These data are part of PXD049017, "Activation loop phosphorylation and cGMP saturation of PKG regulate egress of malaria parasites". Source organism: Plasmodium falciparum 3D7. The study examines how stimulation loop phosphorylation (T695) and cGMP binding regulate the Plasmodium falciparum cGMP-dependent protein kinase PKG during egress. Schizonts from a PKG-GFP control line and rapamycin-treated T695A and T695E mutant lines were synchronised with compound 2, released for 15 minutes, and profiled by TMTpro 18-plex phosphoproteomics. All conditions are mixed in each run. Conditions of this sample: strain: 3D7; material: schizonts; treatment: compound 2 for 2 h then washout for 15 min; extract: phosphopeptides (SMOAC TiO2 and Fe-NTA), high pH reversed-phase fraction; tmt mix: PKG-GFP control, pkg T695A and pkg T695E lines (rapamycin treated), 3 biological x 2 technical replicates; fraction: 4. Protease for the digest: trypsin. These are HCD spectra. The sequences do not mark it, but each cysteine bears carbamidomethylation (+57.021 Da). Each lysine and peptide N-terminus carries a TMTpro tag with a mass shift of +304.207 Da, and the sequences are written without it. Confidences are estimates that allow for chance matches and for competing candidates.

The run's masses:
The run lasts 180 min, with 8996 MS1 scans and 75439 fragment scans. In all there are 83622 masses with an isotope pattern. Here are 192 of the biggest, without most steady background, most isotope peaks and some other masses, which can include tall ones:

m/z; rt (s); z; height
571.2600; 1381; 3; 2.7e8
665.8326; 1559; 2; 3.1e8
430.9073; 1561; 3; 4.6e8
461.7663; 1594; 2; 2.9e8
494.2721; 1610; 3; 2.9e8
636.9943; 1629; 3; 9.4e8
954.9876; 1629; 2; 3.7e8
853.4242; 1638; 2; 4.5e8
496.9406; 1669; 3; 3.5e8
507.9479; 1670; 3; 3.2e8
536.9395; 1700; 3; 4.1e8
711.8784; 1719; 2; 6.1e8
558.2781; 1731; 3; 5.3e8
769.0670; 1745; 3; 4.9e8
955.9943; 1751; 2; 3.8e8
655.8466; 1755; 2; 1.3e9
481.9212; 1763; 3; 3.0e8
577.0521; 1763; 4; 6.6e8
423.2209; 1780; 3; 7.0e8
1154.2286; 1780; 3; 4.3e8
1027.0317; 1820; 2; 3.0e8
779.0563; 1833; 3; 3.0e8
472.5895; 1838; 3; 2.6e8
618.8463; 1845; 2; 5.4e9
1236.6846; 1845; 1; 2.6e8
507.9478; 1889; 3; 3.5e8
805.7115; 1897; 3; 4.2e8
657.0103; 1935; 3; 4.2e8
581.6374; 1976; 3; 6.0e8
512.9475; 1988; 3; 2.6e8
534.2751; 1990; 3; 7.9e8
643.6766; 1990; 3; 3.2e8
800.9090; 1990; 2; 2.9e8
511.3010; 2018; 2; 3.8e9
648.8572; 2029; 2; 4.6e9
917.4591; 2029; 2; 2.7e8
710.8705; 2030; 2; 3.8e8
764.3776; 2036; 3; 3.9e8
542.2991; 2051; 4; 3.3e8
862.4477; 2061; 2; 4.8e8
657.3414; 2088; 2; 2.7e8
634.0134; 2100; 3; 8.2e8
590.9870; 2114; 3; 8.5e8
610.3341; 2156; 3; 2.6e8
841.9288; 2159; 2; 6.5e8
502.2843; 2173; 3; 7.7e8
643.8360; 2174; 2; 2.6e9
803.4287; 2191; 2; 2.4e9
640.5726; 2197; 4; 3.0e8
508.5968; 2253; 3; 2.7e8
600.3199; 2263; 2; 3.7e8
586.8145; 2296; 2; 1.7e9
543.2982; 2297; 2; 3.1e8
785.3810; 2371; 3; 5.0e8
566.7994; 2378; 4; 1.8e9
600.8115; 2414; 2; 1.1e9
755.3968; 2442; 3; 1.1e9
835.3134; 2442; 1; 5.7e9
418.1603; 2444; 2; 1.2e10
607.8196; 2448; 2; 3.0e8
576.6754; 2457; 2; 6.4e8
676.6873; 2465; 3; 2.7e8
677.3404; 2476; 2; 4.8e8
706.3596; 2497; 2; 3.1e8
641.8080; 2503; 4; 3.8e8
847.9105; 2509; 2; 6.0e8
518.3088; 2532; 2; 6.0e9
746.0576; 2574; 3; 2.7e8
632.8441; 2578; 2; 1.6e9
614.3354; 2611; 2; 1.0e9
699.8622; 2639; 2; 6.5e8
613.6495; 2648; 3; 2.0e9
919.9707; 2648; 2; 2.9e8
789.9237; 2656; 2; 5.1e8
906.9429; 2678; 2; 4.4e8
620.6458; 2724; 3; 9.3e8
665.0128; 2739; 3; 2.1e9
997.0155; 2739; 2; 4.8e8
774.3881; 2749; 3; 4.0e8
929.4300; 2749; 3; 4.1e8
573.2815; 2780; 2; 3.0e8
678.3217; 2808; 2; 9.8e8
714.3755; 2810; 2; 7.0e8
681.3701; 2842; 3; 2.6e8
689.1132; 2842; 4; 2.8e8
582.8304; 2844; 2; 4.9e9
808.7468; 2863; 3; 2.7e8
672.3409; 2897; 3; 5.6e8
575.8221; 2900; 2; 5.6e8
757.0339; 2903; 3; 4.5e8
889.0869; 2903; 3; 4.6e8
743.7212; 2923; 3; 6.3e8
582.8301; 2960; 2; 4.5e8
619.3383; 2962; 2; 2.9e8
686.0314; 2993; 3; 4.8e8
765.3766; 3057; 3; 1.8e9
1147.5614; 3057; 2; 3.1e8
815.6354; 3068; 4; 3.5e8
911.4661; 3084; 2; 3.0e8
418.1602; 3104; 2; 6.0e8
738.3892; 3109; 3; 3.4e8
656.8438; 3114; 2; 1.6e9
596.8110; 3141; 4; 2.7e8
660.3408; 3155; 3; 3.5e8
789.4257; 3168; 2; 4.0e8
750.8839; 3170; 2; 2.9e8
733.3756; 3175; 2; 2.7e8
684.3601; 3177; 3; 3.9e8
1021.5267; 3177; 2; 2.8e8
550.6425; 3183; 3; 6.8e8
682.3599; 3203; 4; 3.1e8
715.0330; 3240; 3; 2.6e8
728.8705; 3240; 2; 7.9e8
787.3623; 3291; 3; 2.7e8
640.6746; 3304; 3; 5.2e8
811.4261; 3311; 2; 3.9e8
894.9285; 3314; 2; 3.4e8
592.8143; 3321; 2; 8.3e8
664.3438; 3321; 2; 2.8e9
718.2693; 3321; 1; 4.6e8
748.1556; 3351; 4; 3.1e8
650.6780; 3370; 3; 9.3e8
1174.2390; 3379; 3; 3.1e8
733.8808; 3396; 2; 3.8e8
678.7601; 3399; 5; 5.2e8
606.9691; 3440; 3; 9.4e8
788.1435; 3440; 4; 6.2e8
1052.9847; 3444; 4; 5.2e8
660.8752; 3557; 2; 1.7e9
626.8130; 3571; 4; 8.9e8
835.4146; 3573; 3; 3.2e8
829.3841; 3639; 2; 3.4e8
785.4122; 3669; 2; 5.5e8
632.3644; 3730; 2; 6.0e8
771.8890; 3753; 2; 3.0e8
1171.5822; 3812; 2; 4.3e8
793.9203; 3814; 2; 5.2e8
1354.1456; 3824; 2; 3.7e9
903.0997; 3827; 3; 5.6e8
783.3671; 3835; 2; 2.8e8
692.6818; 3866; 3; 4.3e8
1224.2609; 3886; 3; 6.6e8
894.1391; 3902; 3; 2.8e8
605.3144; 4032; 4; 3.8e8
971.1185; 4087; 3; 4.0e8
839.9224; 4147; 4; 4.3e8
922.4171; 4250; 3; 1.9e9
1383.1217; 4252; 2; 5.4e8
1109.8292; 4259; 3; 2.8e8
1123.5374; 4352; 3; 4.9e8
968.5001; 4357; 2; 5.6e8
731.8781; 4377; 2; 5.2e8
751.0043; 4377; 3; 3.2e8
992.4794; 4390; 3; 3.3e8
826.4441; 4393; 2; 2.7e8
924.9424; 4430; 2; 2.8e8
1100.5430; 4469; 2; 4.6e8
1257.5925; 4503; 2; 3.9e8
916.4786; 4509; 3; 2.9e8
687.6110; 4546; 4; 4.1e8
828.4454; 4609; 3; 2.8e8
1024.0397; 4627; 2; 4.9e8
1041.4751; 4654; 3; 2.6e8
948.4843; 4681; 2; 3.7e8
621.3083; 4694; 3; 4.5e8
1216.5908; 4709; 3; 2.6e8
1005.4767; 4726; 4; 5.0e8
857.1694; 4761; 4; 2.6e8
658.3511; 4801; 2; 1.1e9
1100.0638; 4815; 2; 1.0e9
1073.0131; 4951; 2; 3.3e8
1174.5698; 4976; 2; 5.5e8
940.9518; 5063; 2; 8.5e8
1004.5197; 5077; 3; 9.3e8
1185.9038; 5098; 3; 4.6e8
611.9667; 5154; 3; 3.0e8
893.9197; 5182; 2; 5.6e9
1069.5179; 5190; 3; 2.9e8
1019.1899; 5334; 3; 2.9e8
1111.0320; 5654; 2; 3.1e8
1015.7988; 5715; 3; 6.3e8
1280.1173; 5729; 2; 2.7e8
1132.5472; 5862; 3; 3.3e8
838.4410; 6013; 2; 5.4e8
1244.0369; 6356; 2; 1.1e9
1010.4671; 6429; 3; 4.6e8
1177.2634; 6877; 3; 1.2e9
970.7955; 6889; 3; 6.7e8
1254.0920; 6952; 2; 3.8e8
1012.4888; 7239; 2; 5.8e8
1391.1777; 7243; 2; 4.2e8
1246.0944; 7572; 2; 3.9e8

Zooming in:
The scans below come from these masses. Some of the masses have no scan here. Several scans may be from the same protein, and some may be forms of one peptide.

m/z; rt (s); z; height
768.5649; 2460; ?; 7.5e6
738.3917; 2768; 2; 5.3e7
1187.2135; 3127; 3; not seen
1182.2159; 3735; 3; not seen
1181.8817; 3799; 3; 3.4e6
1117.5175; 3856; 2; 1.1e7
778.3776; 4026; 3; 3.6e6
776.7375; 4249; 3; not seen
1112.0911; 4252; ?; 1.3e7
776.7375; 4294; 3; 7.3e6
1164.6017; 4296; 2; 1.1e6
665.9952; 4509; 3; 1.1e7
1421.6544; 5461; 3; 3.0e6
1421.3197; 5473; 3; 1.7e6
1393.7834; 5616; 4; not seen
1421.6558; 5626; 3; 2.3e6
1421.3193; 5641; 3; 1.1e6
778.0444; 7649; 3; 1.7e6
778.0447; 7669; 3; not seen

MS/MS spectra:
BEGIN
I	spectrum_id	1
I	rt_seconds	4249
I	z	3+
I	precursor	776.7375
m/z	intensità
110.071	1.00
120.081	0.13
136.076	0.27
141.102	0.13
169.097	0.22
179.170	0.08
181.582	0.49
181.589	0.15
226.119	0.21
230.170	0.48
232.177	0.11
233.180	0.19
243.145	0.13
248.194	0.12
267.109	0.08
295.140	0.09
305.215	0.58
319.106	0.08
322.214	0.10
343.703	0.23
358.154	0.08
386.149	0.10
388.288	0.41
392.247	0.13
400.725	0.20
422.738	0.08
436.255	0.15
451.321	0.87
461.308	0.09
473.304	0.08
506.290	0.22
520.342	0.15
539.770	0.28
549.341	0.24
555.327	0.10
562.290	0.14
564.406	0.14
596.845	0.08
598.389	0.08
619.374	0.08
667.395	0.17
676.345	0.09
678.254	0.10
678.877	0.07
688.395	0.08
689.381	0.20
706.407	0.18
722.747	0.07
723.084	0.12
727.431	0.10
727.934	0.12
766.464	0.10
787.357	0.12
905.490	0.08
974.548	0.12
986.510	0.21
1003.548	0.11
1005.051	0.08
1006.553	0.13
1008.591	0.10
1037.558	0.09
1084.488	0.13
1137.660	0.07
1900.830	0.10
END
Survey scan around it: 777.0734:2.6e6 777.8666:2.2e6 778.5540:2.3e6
Fragment matches: 451.321 y1 +K, 667.395 y3 +SE, 766.464 y4 +V, 1008.591 y6 +EI, 392.247 b1 +S, 787.357 b4 +VS[Phospho]E, 1084.488 b7 +PAE, 678.877 y9-NH3++, 473.304 b2-H2O, 689.381 b4-H3PO4, 986.510 b7-H3PO4, 562.290 b8-H3PO4++, 676.345 b10-H3PO4++, 110.071 immonium H, 305.215 cleaved tag
Top candidate: SVS[Phospho]EPAEHVEIVSEK
Match confidence: confident, 98%

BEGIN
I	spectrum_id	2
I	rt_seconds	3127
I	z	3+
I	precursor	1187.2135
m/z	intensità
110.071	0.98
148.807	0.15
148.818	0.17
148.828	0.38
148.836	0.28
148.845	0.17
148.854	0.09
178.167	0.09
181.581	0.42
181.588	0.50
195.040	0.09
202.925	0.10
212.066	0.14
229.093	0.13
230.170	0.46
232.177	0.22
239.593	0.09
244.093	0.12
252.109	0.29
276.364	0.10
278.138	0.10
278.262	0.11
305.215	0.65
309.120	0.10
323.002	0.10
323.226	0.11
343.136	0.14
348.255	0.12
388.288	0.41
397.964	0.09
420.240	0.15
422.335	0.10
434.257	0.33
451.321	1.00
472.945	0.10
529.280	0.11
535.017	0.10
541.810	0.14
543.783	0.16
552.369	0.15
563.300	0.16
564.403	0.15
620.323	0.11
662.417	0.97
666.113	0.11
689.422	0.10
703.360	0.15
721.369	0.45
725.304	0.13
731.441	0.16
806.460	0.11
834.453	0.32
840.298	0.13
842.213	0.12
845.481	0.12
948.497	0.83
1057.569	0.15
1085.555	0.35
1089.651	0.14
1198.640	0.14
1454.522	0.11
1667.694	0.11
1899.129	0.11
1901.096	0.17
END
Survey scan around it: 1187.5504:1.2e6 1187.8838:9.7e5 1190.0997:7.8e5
Fragment matches: 451.321 y1 +K, 662.417 y3 +PN, 434.257 b1 +E, 563.300 b2 +E, 620.323 b3 +G, 721.369 b4 +T, 834.453 b5 +I, 948.497 b6 +N, 1085.555 b7 +H, 1198.640 b8 +I, 731.441 y4-H3PO4, 845.481 y5-H3PO4, 703.360 b4-H2O, 806.460 a5, 229.093 internal NN, 244.093 internal EN, 252.109 internal NH, 343.136 internal NNN, 110.071 immonium H, 305.215 cleaved tag
Top candidate: EEGTINHINNNTDM[Oxidation]ENINENNS[Phospho]PNK
Match confidence: confident, 99%

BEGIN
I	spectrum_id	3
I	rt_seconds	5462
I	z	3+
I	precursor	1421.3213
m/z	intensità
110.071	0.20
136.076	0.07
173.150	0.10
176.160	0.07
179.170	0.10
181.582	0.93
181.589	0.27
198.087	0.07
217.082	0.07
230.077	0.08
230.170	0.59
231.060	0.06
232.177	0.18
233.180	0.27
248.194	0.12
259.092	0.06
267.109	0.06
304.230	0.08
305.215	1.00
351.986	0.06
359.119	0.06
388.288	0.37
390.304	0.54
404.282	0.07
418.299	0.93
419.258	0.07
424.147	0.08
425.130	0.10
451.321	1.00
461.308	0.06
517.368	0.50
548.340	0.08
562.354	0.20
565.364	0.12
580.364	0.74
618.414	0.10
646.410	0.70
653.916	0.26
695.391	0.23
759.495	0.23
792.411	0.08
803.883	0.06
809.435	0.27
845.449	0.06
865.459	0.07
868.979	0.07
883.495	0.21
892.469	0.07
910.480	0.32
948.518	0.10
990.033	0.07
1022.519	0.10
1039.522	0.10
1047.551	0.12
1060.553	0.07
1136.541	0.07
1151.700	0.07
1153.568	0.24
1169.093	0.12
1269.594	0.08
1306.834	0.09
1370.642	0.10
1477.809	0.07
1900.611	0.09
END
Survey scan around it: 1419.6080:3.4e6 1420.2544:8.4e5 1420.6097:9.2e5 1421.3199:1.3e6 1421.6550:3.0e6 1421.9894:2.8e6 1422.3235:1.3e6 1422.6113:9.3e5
Fragment matches: 451.321 y1 +K, 580.364 y2 +E, 695.391 y3 +D, 809.435 y4 +N, 910.480 y5 +T, 1039.522 y6 +E, 1153.568 y7 +N, 418.299 b1 +I, 517.368 b2 +V, 646.410 b3 +E, 759.495 b4 +I, 1306.834 b6 +KD, 653.916 b6++, 883.495 b10++, 562.354 y2-H2O, 792.411 y4-NH3, 892.469 y5-H2O, 1136.541 y7-NH3, 390.304 a1, 618.414 a3, 217.082 internal TD, 230.077 internal ND, 359.119 internal NDE, 548.340 internal KD, 305.215 cleaved tag
Top candidate: IVEIKDETNDET[Phospho]DNETNDETDNETNDEK
Match confidence: doubtful, 35%
Other contenders: IVEIKDETNDETDNETNDET[Phospho]DNETNDEK [doubtful, 25%]; IVEIKDETNDETDNET[Phospho]NDETDNETNDEK [doubtful, 25%]

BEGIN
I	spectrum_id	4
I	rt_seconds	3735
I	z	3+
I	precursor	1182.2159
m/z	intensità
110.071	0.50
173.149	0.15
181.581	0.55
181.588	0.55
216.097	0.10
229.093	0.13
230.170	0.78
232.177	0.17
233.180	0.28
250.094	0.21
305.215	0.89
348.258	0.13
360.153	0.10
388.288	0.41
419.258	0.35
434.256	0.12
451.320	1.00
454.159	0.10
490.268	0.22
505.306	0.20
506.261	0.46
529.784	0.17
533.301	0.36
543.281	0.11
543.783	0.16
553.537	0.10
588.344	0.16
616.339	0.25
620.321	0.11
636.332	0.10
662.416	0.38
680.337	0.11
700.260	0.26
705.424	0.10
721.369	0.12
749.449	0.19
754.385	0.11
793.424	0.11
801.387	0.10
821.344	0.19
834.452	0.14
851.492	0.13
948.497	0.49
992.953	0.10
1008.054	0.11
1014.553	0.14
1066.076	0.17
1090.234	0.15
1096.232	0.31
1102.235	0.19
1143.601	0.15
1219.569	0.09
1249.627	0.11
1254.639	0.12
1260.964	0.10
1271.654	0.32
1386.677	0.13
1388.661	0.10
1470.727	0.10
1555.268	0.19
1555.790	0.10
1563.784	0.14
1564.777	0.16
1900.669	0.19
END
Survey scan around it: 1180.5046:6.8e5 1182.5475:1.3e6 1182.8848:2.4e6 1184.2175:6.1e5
Fragment matches: 451.320 y1 +K, 662.416 y3 +PN, 749.449 y4 +S, 434.256 b1 +E, 620.321 b3 +EG, 721.369 b4 +T, 834.452 b5 +I, 948.497 b6 +N, 543.281 b7++ +H, 110.071 immonium H, 305.215 cleaved tag, 543.783 b7++ isotope
Top candidate: EEGTINHINNNT[Phospho]DMENINENNSPNK as its M+1 isotope
Match confidence: tentative, 45%
Other contenders: EEGTINHINNNTDMENINENNS[Phospho]PNK as its M+1 isotope [doubtful, 35%]

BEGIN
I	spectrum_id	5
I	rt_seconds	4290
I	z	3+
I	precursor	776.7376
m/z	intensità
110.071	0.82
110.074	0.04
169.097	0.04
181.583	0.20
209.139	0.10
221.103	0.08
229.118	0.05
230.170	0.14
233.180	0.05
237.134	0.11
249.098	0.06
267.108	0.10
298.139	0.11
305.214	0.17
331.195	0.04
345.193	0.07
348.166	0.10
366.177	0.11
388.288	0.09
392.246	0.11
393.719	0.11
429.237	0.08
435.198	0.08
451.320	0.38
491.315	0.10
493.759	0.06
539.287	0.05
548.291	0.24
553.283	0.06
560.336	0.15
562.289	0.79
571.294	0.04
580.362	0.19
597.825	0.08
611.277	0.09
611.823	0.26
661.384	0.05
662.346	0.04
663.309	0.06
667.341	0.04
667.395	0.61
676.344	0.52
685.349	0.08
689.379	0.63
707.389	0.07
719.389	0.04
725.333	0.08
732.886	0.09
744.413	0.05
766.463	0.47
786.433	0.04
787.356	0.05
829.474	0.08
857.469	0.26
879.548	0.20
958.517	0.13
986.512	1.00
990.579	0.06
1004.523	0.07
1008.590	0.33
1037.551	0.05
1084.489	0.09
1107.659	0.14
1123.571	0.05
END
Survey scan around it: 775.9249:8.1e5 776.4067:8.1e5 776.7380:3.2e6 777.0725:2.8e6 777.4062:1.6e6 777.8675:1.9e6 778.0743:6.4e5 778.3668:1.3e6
Same precursor as scan 1. Recurring here: that scan's b1, b4, b7, y1, y3, y4 and y6.
Fragment matches: 451.320 y1 +K, 580.362 y2 +E, 667.395 y3 +S, 766.463 y4 +V, 879.548 y5 +I, 1008.590 y6 +E, 1107.659 y7 +V, 392.246 b1 +S, 491.315 b2 +V, 787.356 b4 +S[Phospho]E, 1084.489 b7 +PAE, 611.277 b8++ +H, 725.333 b10++ +VE, 990.579 y6-H2O, 560.336 b3-H3PO4, 689.379 b4-H3PO4, 786.433 b5-H3PO4, 857.469 b6-H3PO4, 986.512 b7-H3PO4, 1123.571 b8-H3PO4, 562.289 b8-H3PO4++, 611.823 b9-H3PO4++, 676.344 b10-H3PO4++, 732.886 b11-H3PO4++, 169.097 internal PA, 209.139 internal HV-CO, 229.118 internal VE, 237.134 internal HV, 249.098 internal EH-H2O, 267.108 internal EH, 298.139 internal EPA, 348.166 internal EHV-H2O, 366.177 internal EHV, 429.237 internal EIVS, 435.198 internal PAEH, 663.309 internal PAEHVE, 110.071 immonium H, 305.214 cleaved tag
Top candidate: SVS[Phospho]EPAEHVEIVSEK
Match confidence: confident, 98%

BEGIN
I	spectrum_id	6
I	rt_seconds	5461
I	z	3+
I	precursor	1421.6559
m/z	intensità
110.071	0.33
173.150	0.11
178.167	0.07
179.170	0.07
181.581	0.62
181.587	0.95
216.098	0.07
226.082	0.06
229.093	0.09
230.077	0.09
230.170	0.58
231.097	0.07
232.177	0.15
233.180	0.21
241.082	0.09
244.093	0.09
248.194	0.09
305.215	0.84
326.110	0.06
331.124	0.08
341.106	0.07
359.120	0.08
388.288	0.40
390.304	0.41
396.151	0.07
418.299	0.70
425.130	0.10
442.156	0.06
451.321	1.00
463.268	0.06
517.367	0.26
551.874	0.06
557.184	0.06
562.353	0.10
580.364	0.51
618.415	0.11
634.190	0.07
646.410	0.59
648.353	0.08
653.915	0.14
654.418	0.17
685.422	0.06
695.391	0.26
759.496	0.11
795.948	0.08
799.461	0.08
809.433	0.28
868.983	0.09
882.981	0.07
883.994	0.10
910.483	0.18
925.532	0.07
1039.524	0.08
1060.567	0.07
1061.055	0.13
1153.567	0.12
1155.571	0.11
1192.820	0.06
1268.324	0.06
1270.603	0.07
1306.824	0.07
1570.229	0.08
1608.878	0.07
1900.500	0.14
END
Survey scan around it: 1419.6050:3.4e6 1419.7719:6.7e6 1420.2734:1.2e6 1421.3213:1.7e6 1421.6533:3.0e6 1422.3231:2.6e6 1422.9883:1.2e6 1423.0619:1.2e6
Fragment matches: 451.321 y1 +K, 580.364 y2 +E, 695.391 y3 +D, 809.433 y4 +N, 910.483 y5 +T, 1039.524 y6 +E, 1153.567 y7 +N, 418.299 b1 +I, 517.367 b2 +V, 646.410 b3 +E, 759.496 b4 +I, 1306.824 b6 +KD, 653.915 b6++, 562.353 y2-H2O, 390.304 a1, 618.415 a3, 331.124 internal TDN, 359.120 internal NDE, 305.215 cleaved tag, 654.418 b6++ isotope
Top candidate: IVEIKDET[Phospho]NDETDNETNDETDNETNDEK as its M+1 isotope
Match confidence: doubtful, 35%
Other contenders: IVEIKDETNDETDNETNDET[Phospho]DNETNDEK as its M+1 isotope [doubtful, 20%]; IVEIKDETNDET[Phospho]DNETNDETDNETNDEK as its M+1 isotope [doubtful, 15%]; IVEIKDETNDETDNET[Phospho]NDETDNETNDEK as its M+1 isotope [doubtful, 10%]

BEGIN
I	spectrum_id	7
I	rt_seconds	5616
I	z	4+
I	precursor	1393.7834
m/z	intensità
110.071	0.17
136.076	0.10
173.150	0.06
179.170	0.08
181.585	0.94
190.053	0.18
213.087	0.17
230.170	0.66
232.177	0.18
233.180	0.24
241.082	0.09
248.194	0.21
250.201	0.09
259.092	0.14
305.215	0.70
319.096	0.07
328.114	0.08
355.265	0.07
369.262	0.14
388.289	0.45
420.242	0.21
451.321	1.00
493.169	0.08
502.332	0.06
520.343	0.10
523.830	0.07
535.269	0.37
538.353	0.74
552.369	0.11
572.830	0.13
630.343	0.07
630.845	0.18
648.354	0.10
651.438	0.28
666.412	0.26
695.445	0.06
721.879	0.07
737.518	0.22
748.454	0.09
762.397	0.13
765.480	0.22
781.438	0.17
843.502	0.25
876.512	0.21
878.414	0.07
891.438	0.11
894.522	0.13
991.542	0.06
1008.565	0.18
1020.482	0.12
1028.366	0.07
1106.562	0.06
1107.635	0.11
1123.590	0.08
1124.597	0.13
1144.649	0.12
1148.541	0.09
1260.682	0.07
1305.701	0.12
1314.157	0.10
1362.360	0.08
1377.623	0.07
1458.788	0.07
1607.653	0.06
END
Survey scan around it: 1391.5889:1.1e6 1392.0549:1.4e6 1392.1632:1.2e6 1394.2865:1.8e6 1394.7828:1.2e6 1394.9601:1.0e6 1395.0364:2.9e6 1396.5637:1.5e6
Fragment matches: nothing assigned
Top candidate: none found

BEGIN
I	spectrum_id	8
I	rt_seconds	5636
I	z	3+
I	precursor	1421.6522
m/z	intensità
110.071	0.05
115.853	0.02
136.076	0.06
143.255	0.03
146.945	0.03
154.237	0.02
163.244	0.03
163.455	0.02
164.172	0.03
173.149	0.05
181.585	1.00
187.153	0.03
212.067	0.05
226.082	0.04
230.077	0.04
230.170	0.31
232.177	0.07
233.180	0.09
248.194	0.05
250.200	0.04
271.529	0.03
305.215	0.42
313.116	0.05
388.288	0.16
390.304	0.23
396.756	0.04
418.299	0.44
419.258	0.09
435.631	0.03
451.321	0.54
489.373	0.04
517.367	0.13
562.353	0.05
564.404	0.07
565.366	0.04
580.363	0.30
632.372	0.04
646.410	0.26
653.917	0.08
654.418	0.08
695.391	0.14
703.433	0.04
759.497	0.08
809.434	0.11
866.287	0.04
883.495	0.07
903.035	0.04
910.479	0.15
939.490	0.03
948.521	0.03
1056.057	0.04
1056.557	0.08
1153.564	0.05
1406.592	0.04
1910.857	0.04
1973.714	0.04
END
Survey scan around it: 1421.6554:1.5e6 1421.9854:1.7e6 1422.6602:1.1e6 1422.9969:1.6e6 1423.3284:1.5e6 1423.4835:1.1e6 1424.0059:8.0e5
Fragment matches: 451.321 y1 +K, 580.363 y2 +E, 695.391 y3 +D, 809.434 y4 +N, 910.479 y5 +T, 1153.564 y7 +NE, 418.299 b1 +I, 517.367 b2 +V, 646.410 b3 +E, 759.497 b4 +I, 653.917 b6++ +KD, 883.495 b10++, 1056.057 b13++ +ETD, 562.353 y2-H2O, 390.304 a1, 489.373 a2, 230.077 internal ND, 305.215 cleaved tag, 654.418 b6++ isotope, 1056.557 b13++ isotope
Top candidate: IVEIKDETNDETDNETNDET[Phospho]DNETNDEK as its M+1 isotope
Match confidence: tentative, 45%
Other contenders: IVEIKDETNDETDNET[Phospho]NDETDNETNDEK as its M+1 isotope [doubtful, 35%]

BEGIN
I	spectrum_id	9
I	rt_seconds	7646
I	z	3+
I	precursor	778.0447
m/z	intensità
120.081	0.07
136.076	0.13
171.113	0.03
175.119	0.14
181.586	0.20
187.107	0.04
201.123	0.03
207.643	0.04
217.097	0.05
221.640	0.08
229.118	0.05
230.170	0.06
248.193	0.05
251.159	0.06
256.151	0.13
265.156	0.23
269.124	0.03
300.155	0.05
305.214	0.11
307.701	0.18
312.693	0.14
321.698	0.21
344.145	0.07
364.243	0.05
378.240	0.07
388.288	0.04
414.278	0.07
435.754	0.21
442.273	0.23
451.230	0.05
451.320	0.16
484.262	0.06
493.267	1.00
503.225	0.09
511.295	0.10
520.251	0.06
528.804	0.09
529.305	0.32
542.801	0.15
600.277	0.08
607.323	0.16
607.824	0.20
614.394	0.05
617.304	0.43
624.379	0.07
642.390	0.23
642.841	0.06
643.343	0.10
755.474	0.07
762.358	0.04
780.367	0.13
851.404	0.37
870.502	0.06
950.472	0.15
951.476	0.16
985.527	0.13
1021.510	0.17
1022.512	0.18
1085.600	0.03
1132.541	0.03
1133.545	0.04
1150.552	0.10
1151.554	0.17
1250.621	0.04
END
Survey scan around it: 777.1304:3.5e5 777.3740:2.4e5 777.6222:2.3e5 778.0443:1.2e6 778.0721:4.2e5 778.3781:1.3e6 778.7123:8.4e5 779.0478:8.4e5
Fragment matches: 175.119 y1 +R, 451.230 y3 +FE, 442.273 b1 +H, 221.640 b1++, 529.305 b2 +S, 265.156 b2++, 642.390 b3 +L, 321.698 b3++, 755.474 b4 +I, 378.240 b4++, 870.502 b5 +D, 435.754 b5++, 985.527 b6 +D, 493.267 b6++, 542.801 b7++ +V, 607.323 b8++ +E, 642.841 b9++ +A, 520.251 y4-H3PO4, 617.304 y5-H3PO4, 780.367 y6-H3PO4, 851.404 y7-H3PO4, 950.472 y8-H3PO4, 1021.510 y9-H3PO4, 1150.552 y10-H3PO4, 511.295 b2-H2O, 256.151 b2-H2O++, 624.379 b3-H2O, 312.693 b3-H2O++, 484.262 b6-H2O++, 414.278 a1, 614.394 a3, 171.113 internal AV, 201.123 internal SL, 229.118 internal ID, 300.155 internal VEA, 344.145 internal IDD, 120.081 immonium F, 136.076 immonium Y, 305.214 cleaved tag, 607.824 b8++ isotope, 951.476 y8-H3PO4 isotope, 1022.512 y9-H3PO4 isotope
Top candidate: HSLIDDVEAVAYPS[Phospho]FER
Match confidence: confident, 99%

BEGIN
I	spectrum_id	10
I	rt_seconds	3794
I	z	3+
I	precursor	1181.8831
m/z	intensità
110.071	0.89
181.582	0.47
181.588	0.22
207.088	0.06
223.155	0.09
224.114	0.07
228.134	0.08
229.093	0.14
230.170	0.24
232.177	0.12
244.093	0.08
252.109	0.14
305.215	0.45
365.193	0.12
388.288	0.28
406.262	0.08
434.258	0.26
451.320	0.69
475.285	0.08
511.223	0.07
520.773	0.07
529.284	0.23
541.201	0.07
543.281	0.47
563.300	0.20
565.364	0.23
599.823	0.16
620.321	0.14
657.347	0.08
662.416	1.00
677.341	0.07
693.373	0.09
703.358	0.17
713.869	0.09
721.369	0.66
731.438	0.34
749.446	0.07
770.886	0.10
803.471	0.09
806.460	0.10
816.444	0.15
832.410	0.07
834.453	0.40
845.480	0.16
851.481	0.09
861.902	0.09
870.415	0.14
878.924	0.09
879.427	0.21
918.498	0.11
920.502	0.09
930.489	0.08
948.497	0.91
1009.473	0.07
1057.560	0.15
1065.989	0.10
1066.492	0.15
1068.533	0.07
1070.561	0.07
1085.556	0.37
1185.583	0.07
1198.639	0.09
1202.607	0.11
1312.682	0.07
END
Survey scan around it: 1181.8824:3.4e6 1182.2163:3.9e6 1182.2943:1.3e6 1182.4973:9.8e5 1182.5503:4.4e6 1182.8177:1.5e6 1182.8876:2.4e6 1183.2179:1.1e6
Compared with scan 2, the neutral mass is about 15.99 Da lighter. The peaks in common include scan 2's b3, b4, b5, b6, b7, b8, y1 and y3.
Fragment matches: 451.320 y1 +K, 565.364 y2 +N, 662.416 y3 +P, 434.258 b1 +E, 563.300 b2 +E, 620.321 b3 +G, 721.369 b4 +T, 834.453 b5 +I, 948.497 b6 +N, 1085.556 b7 +H, 543.281 b7++, 1198.639 b8 +I, 599.823 b8++, 1312.682 b9 +N, 713.869 b10++ +N, 770.886 b11++ +N, 878.924 b13++ +TD, 1065.989 b16++ +MEN, 731.438 y4-H3PO4, 845.480 y5-H3PO4, 1202.607 y8-H3PO4, 703.358 b4-H2O, 816.444 b5-H2O, 930.489 b6-H2O, 1068.533 b7-NH3, 870.415 b13-NH3++, 406.262 a1, 693.373 a4, 806.460 a5, 920.502 a6, 1057.560 a7, 224.114 internal NH-CO, 228.134 internal IN, 229.093 internal NN, 244.093 internal EN, 252.109 internal NH, 365.193 internal INH, 110.071 immonium H, 305.215 cleaved tag, 1066.492 b16++ isotope
Top candidate: EEGTINHINNNTDMENINENNS[Phospho]PNK
Match confidence: confident, 99%

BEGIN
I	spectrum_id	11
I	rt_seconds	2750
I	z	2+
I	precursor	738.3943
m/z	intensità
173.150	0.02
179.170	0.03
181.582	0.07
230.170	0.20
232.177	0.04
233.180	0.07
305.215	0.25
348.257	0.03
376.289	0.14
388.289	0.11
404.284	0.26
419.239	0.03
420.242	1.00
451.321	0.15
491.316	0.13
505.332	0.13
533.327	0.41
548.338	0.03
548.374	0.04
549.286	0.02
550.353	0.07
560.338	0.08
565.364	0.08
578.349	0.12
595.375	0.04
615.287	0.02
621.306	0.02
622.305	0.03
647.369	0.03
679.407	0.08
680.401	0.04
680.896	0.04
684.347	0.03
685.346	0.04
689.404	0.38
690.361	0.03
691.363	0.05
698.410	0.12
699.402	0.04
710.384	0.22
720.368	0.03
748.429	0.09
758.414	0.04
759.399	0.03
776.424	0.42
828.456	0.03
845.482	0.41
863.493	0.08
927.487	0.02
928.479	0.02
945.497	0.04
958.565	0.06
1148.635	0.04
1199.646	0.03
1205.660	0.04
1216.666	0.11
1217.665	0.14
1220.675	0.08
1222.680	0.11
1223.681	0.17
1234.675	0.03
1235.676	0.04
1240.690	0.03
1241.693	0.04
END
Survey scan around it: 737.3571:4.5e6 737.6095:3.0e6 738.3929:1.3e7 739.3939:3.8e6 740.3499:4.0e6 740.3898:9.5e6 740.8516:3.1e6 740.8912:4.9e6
Fragment matches: 451.321 y1 +K, 565.364 y2 +N, 679.407 y3 +N, 420.242 b1 +D, 533.327 b2 +I, 548.338 y2-NH3, 748.429 y4-H3PO4, 845.482 y5-H3PO4, 958.565 y6-H3PO4, 699.402 b4-H3PO4, 927.487 b6-H3PO4, 505.332 a2, 689.404 precursor-H3PO4++, 305.215 cleaved tag
Top candidate: DIPS[Phospho]NNK
Match confidence: confident, 99%

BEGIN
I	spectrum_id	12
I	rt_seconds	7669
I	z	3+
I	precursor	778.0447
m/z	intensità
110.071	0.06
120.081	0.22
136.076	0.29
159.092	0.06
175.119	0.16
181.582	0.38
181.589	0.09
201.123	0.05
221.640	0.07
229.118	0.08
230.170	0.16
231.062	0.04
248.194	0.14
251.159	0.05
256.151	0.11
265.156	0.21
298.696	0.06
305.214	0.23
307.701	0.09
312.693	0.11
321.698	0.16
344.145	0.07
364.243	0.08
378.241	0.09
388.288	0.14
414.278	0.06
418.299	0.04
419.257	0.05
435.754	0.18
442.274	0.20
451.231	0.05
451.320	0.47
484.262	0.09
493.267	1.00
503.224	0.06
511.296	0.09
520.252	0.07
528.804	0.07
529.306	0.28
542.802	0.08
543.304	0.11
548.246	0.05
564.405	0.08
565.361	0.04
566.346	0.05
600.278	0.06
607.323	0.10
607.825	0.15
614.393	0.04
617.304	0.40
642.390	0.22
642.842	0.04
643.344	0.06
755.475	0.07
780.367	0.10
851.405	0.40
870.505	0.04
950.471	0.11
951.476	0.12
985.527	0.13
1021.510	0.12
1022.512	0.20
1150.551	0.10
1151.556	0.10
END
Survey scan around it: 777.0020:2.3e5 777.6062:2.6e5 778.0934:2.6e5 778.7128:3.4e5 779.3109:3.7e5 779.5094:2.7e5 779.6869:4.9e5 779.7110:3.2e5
Same precursor as scan 9 and at about the same time. Recurring here: that scan's b5++, b6, b6++, b7++, b8++, b9++, y1 and y3.
Fragment matches: 175.119 y1 +R, 451.231 y3 +FE, 442.274 b1 +H, 221.640 b1++, 529.306 b2 +S, 265.156 b2++, 642.390 b3 +L, 321.698 b3++, 755.475 b4 +I, 378.241 b4++, 870.505 b5 +D, 435.754 b5++, 985.527 b6 +D, 493.267 b6++, 542.802 b7++ +V, 607.323 b8++ +E, 642.842 b9++ +A, 520.252 y4-H3PO4, 617.304 y5-H3PO4, 780.367 y6-H3PO4, 851.405 y7-H3PO4, 950.471 y8-H3PO4, 1021.510 y9-H3PO4, 1150.551 y10-H3PO4, 511.296 b2-H2O, 256.151 b2-H2O++, 312.693 b3-H2O++, 484.262 b6-H2O++, 414.278 a1, 614.393 a3, 201.123 internal SL, 229.118 internal ID, 231.062 internal DD, 344.145 internal IDD, 110.071 immonium H, 120.081 immonium F, 136.076 immonium Y, 305.214 cleaved tag, 607.825 b8++ isotope, 643.344 b9++ isotope, 951.476 y8-H3PO4 isotope, 1151.556 y10-H3PO4 isotope
Top candidate: HSLIDDVEAVAYPS[Phospho]FER
Match confidence: confident, 99%

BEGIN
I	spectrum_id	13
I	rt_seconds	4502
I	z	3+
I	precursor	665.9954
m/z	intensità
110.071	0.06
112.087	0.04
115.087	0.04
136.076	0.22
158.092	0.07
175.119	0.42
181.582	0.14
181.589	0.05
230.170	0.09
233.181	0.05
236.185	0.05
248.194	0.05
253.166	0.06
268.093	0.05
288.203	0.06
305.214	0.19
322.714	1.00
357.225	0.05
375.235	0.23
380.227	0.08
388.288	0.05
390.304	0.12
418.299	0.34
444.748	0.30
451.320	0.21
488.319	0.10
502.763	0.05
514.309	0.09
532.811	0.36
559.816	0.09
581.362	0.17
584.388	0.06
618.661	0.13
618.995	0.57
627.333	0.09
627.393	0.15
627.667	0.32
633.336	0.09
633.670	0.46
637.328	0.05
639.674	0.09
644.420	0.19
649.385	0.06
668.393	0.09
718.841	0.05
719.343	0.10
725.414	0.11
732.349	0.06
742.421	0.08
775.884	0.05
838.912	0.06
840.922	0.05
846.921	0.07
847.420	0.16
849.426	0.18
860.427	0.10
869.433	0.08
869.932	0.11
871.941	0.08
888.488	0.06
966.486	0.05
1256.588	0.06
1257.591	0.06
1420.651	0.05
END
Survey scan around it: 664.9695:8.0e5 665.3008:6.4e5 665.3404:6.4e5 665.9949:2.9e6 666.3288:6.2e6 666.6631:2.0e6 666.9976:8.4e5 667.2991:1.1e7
Fragment matches: 175.119 y1 +R, 288.203 y2 +L, 375.235 y3 +S, 644.420 y5 +LR, 322.714 y5++, 380.227 y6++ +D, 888.488 y7 +E, 444.748 y7++, 418.299 b1 +L, 581.362 b2 +Y, 668.393 b3 +S, 725.414 b4 +G, 158.092 y1-NH3, 357.225 y3-H2O, 514.309 y4-NH3, 627.393 y5-NH3, 742.421 y6-NH3, 390.304 a1, 633.336 precursor-H3PO4+++, 112.087 immonium R-NH3, 136.076 immonium Y, 305.214 cleaved tag
Top candidate: LYSGTS[Phospho]DEDLRSLR
Match confidence: tentative, 60%
Other contenders: LYSGT[Phospho]SDEDLRSLR [doubtful, 35%]

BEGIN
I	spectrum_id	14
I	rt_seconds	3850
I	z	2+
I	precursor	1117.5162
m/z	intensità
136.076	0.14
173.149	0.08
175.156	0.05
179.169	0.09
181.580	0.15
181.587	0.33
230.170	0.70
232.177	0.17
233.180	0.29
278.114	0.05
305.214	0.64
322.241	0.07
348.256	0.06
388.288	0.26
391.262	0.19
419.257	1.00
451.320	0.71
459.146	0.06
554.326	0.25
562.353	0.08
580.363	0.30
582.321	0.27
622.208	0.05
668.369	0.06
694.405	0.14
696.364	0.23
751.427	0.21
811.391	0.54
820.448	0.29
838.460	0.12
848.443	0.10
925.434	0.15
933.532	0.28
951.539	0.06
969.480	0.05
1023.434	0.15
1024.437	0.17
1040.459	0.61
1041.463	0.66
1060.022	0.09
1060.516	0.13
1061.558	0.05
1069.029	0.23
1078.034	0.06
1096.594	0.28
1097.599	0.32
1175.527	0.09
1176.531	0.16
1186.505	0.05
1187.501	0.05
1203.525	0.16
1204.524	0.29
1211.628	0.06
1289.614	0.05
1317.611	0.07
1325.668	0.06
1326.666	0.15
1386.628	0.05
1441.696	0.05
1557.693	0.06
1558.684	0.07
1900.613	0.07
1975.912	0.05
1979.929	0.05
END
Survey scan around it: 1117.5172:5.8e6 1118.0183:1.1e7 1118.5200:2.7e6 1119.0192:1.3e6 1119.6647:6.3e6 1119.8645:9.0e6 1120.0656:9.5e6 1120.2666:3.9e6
Fragment matches: 451.320 y1 +K, 580.363 y2 +E, 694.405 y3 +N, 751.427 y4 +G, 419.257 b1 +N, 582.321 b2 +Y, 696.364 b3 +N, 811.391 b4 +D, 925.434 b5 +N, 1040.459 b6 +D, 1203.525 b7 +Y, 562.353 y2-H2O, 820.448 y5-H3PO4, 933.532 y6-H3PO4, 1096.594 y7-H3PO4, 1211.628 y8-H3PO4, 1325.668 y9-H3PO4, 1023.434 b6-NH3, 1186.505 b7-NH3, 391.262 a1, 554.326 a2, 668.369 a3, 1175.527 a7, 278.114 internal YN, 459.146 internal NDND, 136.076 immonium Y, 305.214 cleaved tag, 1024.437 b6-NH3 isotope, 1041.463 b6 isotope, 1097.599 y7-H3PO4 isotope, 1187.501 b7-NH3 isotope
Top candidate: NYNDNDYIS[Phospho]GNEK
Match confidence: confident, 99%

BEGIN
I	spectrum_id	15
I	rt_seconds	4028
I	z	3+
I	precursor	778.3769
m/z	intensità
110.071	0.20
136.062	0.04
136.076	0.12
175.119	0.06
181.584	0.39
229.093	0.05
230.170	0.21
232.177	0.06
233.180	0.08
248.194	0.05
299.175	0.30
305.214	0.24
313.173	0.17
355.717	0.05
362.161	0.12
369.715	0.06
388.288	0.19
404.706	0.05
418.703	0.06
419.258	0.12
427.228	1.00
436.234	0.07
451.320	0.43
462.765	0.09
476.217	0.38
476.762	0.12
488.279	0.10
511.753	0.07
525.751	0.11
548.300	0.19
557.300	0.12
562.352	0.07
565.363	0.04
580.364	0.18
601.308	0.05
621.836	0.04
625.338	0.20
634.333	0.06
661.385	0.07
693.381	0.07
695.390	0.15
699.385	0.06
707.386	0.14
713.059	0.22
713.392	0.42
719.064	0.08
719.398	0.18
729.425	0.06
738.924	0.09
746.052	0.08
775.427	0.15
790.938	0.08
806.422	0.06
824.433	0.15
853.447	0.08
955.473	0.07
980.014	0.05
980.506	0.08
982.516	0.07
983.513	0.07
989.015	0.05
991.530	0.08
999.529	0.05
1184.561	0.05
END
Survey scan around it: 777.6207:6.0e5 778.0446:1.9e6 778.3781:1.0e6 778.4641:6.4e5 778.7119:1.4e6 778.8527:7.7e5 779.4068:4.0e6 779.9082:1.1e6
Fragment matches: 451.320 y1 +K, 580.364 y2 +E, 695.390 y3 +D, 824.433 y4 +E, 955.473 y5 +M, 419.258 b1 +N, 362.161 b3++ +S[Phospho]H, 418.703 b4++ +I, 476.217 b5++ +D, 525.751 b6++ +V, 562.352 y2-H2O, 806.422 y4-H2O, 488.279 b2-H3PO4, 625.338 b3-H3PO4, 313.173 b3-H3PO4++, 369.715 b4-H3PO4++, 853.447 b5-H3PO4, 427.228 b5-H3PO4++, 476.762 b6-H3PO4++, 229.093 internal NN, 110.071 immonium H, 305.214 cleaved tag
Top candidate: NS[Phospho]HIDVVNNMEDEK as its M+1 isotope
Match confidence: fairly confident, 95%

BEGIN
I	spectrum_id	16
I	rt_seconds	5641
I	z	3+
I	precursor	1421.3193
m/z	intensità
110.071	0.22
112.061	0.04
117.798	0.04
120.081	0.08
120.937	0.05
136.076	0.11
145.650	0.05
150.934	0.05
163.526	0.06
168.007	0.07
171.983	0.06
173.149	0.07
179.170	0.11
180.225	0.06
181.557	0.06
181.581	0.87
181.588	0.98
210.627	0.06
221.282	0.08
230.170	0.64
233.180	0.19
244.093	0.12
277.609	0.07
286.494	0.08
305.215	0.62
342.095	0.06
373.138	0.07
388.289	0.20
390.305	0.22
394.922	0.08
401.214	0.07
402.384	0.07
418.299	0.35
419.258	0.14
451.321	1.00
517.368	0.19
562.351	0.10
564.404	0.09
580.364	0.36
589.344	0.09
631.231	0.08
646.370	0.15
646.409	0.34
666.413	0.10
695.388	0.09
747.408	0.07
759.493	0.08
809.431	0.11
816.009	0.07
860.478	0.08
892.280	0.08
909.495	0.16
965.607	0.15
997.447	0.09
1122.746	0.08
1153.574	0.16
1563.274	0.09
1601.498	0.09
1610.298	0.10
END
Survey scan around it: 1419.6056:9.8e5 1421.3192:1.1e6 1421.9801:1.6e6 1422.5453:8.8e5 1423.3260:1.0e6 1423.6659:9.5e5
Fragment matches: 451.321 y1 +K, 580.364 y2 +E, 695.388 y3 +D, 809.431 y4 +N, 1153.574 y7 +NET, 418.299 b1 +I, 517.368 b2 +V, 646.409 b3 +E, 759.493 b4 +I, 562.351 y2-H2O, 390.305 a1, 305.215 cleaved tag
Top candidate: IVEIKDET[Phospho]NDETDNETNDETDNETNDEK
Match confidence: doubtful, 30%
Other contenders: IVEIKDETNDET[Phospho]DNETNDETDNETNDEK [doubtful, 20%]; IVEIKDETNDETDNETNDET[Phospho]DNETNDEK [doubtful, 20%]; IVEIKDETNDETDNET[Phospho]NDETDNETNDEK [doubtful, 15%]

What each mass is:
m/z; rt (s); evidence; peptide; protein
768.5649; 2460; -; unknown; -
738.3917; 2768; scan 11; DIPS[Phospho]NNK; Uncharacterized protein (Q8IJ80)
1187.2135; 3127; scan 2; EEGTINHINNNTDM[Oxidation]ENINENNS[Phospho]PNK; Uncharacterized protein (Q8IJ80)
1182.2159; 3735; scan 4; EEGTINHINNNT[Phospho]DMENINENNSPNK as its M+1 isotope (only a guess); Uncharacterized protein (Q8IJ80), if the peptide is right
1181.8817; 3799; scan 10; EEGTINHINNNTDMENINENNS[Phospho]PNK; Uncharacterized protein (Q8IJ80)
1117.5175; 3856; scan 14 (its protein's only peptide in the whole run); NYNDNDYIS[Phospho]GNEK; peptidylprolyl isomerase (Q8I402) (rests on one peptide)
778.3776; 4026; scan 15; NS[Phospho]HIDVVNNMEDEK as its M+1 isotope; Uncharacterized protein (Q8IJ80)
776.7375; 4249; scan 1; SVS[Phospho]EPAEHVEIVSEK; Glutamate-rich protein GLURP (Q8IJ56)
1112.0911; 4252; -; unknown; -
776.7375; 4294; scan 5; SVS[Phospho]EPAEHVEIVSEK; Glutamate-rich protein GLURP (Q8IJ56)
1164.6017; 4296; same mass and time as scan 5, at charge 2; SVS[Phospho]EPAEHVEIVSEK; Glutamate-rich protein GLURP (Q8IJ56)
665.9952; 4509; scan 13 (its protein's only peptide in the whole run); LYSGTS[Phospho]DEDLRSLR (site uncertain); DIP13 homolog, putative (C0H5K7) (rests on one peptide)
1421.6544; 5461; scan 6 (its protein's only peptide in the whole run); IVEIKDET[Phospho]NDETDNETNDETDNETNDEK as its M+1 isotope (site uncertain); Exported protein (Hyp9) (O96120) (rests on one peptide)
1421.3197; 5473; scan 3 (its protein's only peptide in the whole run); IVEIKDETNDET[Phospho]DNETNDETDNETNDEK (site uncertain); Exported protein (Hyp9) (O96120) (rests on one peptide)
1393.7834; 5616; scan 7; unknown; -
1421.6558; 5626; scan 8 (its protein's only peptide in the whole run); IVEIKDETNDETDNETNDET[Phospho]DNETNDEK as its M+1 isotope (only a guess); Exported protein (Hyp9) (O96120), if the peptide is right (rests on one peptide)
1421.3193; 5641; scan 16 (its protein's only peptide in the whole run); IVEIKDET[Phospho]NDETDNETNDETDNETNDEK (site uncertain); Exported protein (Hyp9) (O96120) (rests on one peptide)
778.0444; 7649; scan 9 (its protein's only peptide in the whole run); HSLIDDVEAVAYPS[Phospho]FER; Protein DJ-1 (C6KTB1) (rests on one peptide)
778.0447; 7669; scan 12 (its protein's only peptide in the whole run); HSLIDDVEAVAYPS[Phospho]FER; Protein DJ-1 (C6KTB1) (rests on one peptide)

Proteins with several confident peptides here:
- Scans 2, 10, 11 and 15: 3 peptides of Uncharacterized protein (PF3D7_1032700, Q8IJ80). These scans cover residues 130-154, 176-189 and 423-429 of its 553 residues. Scan 4 may belong here too.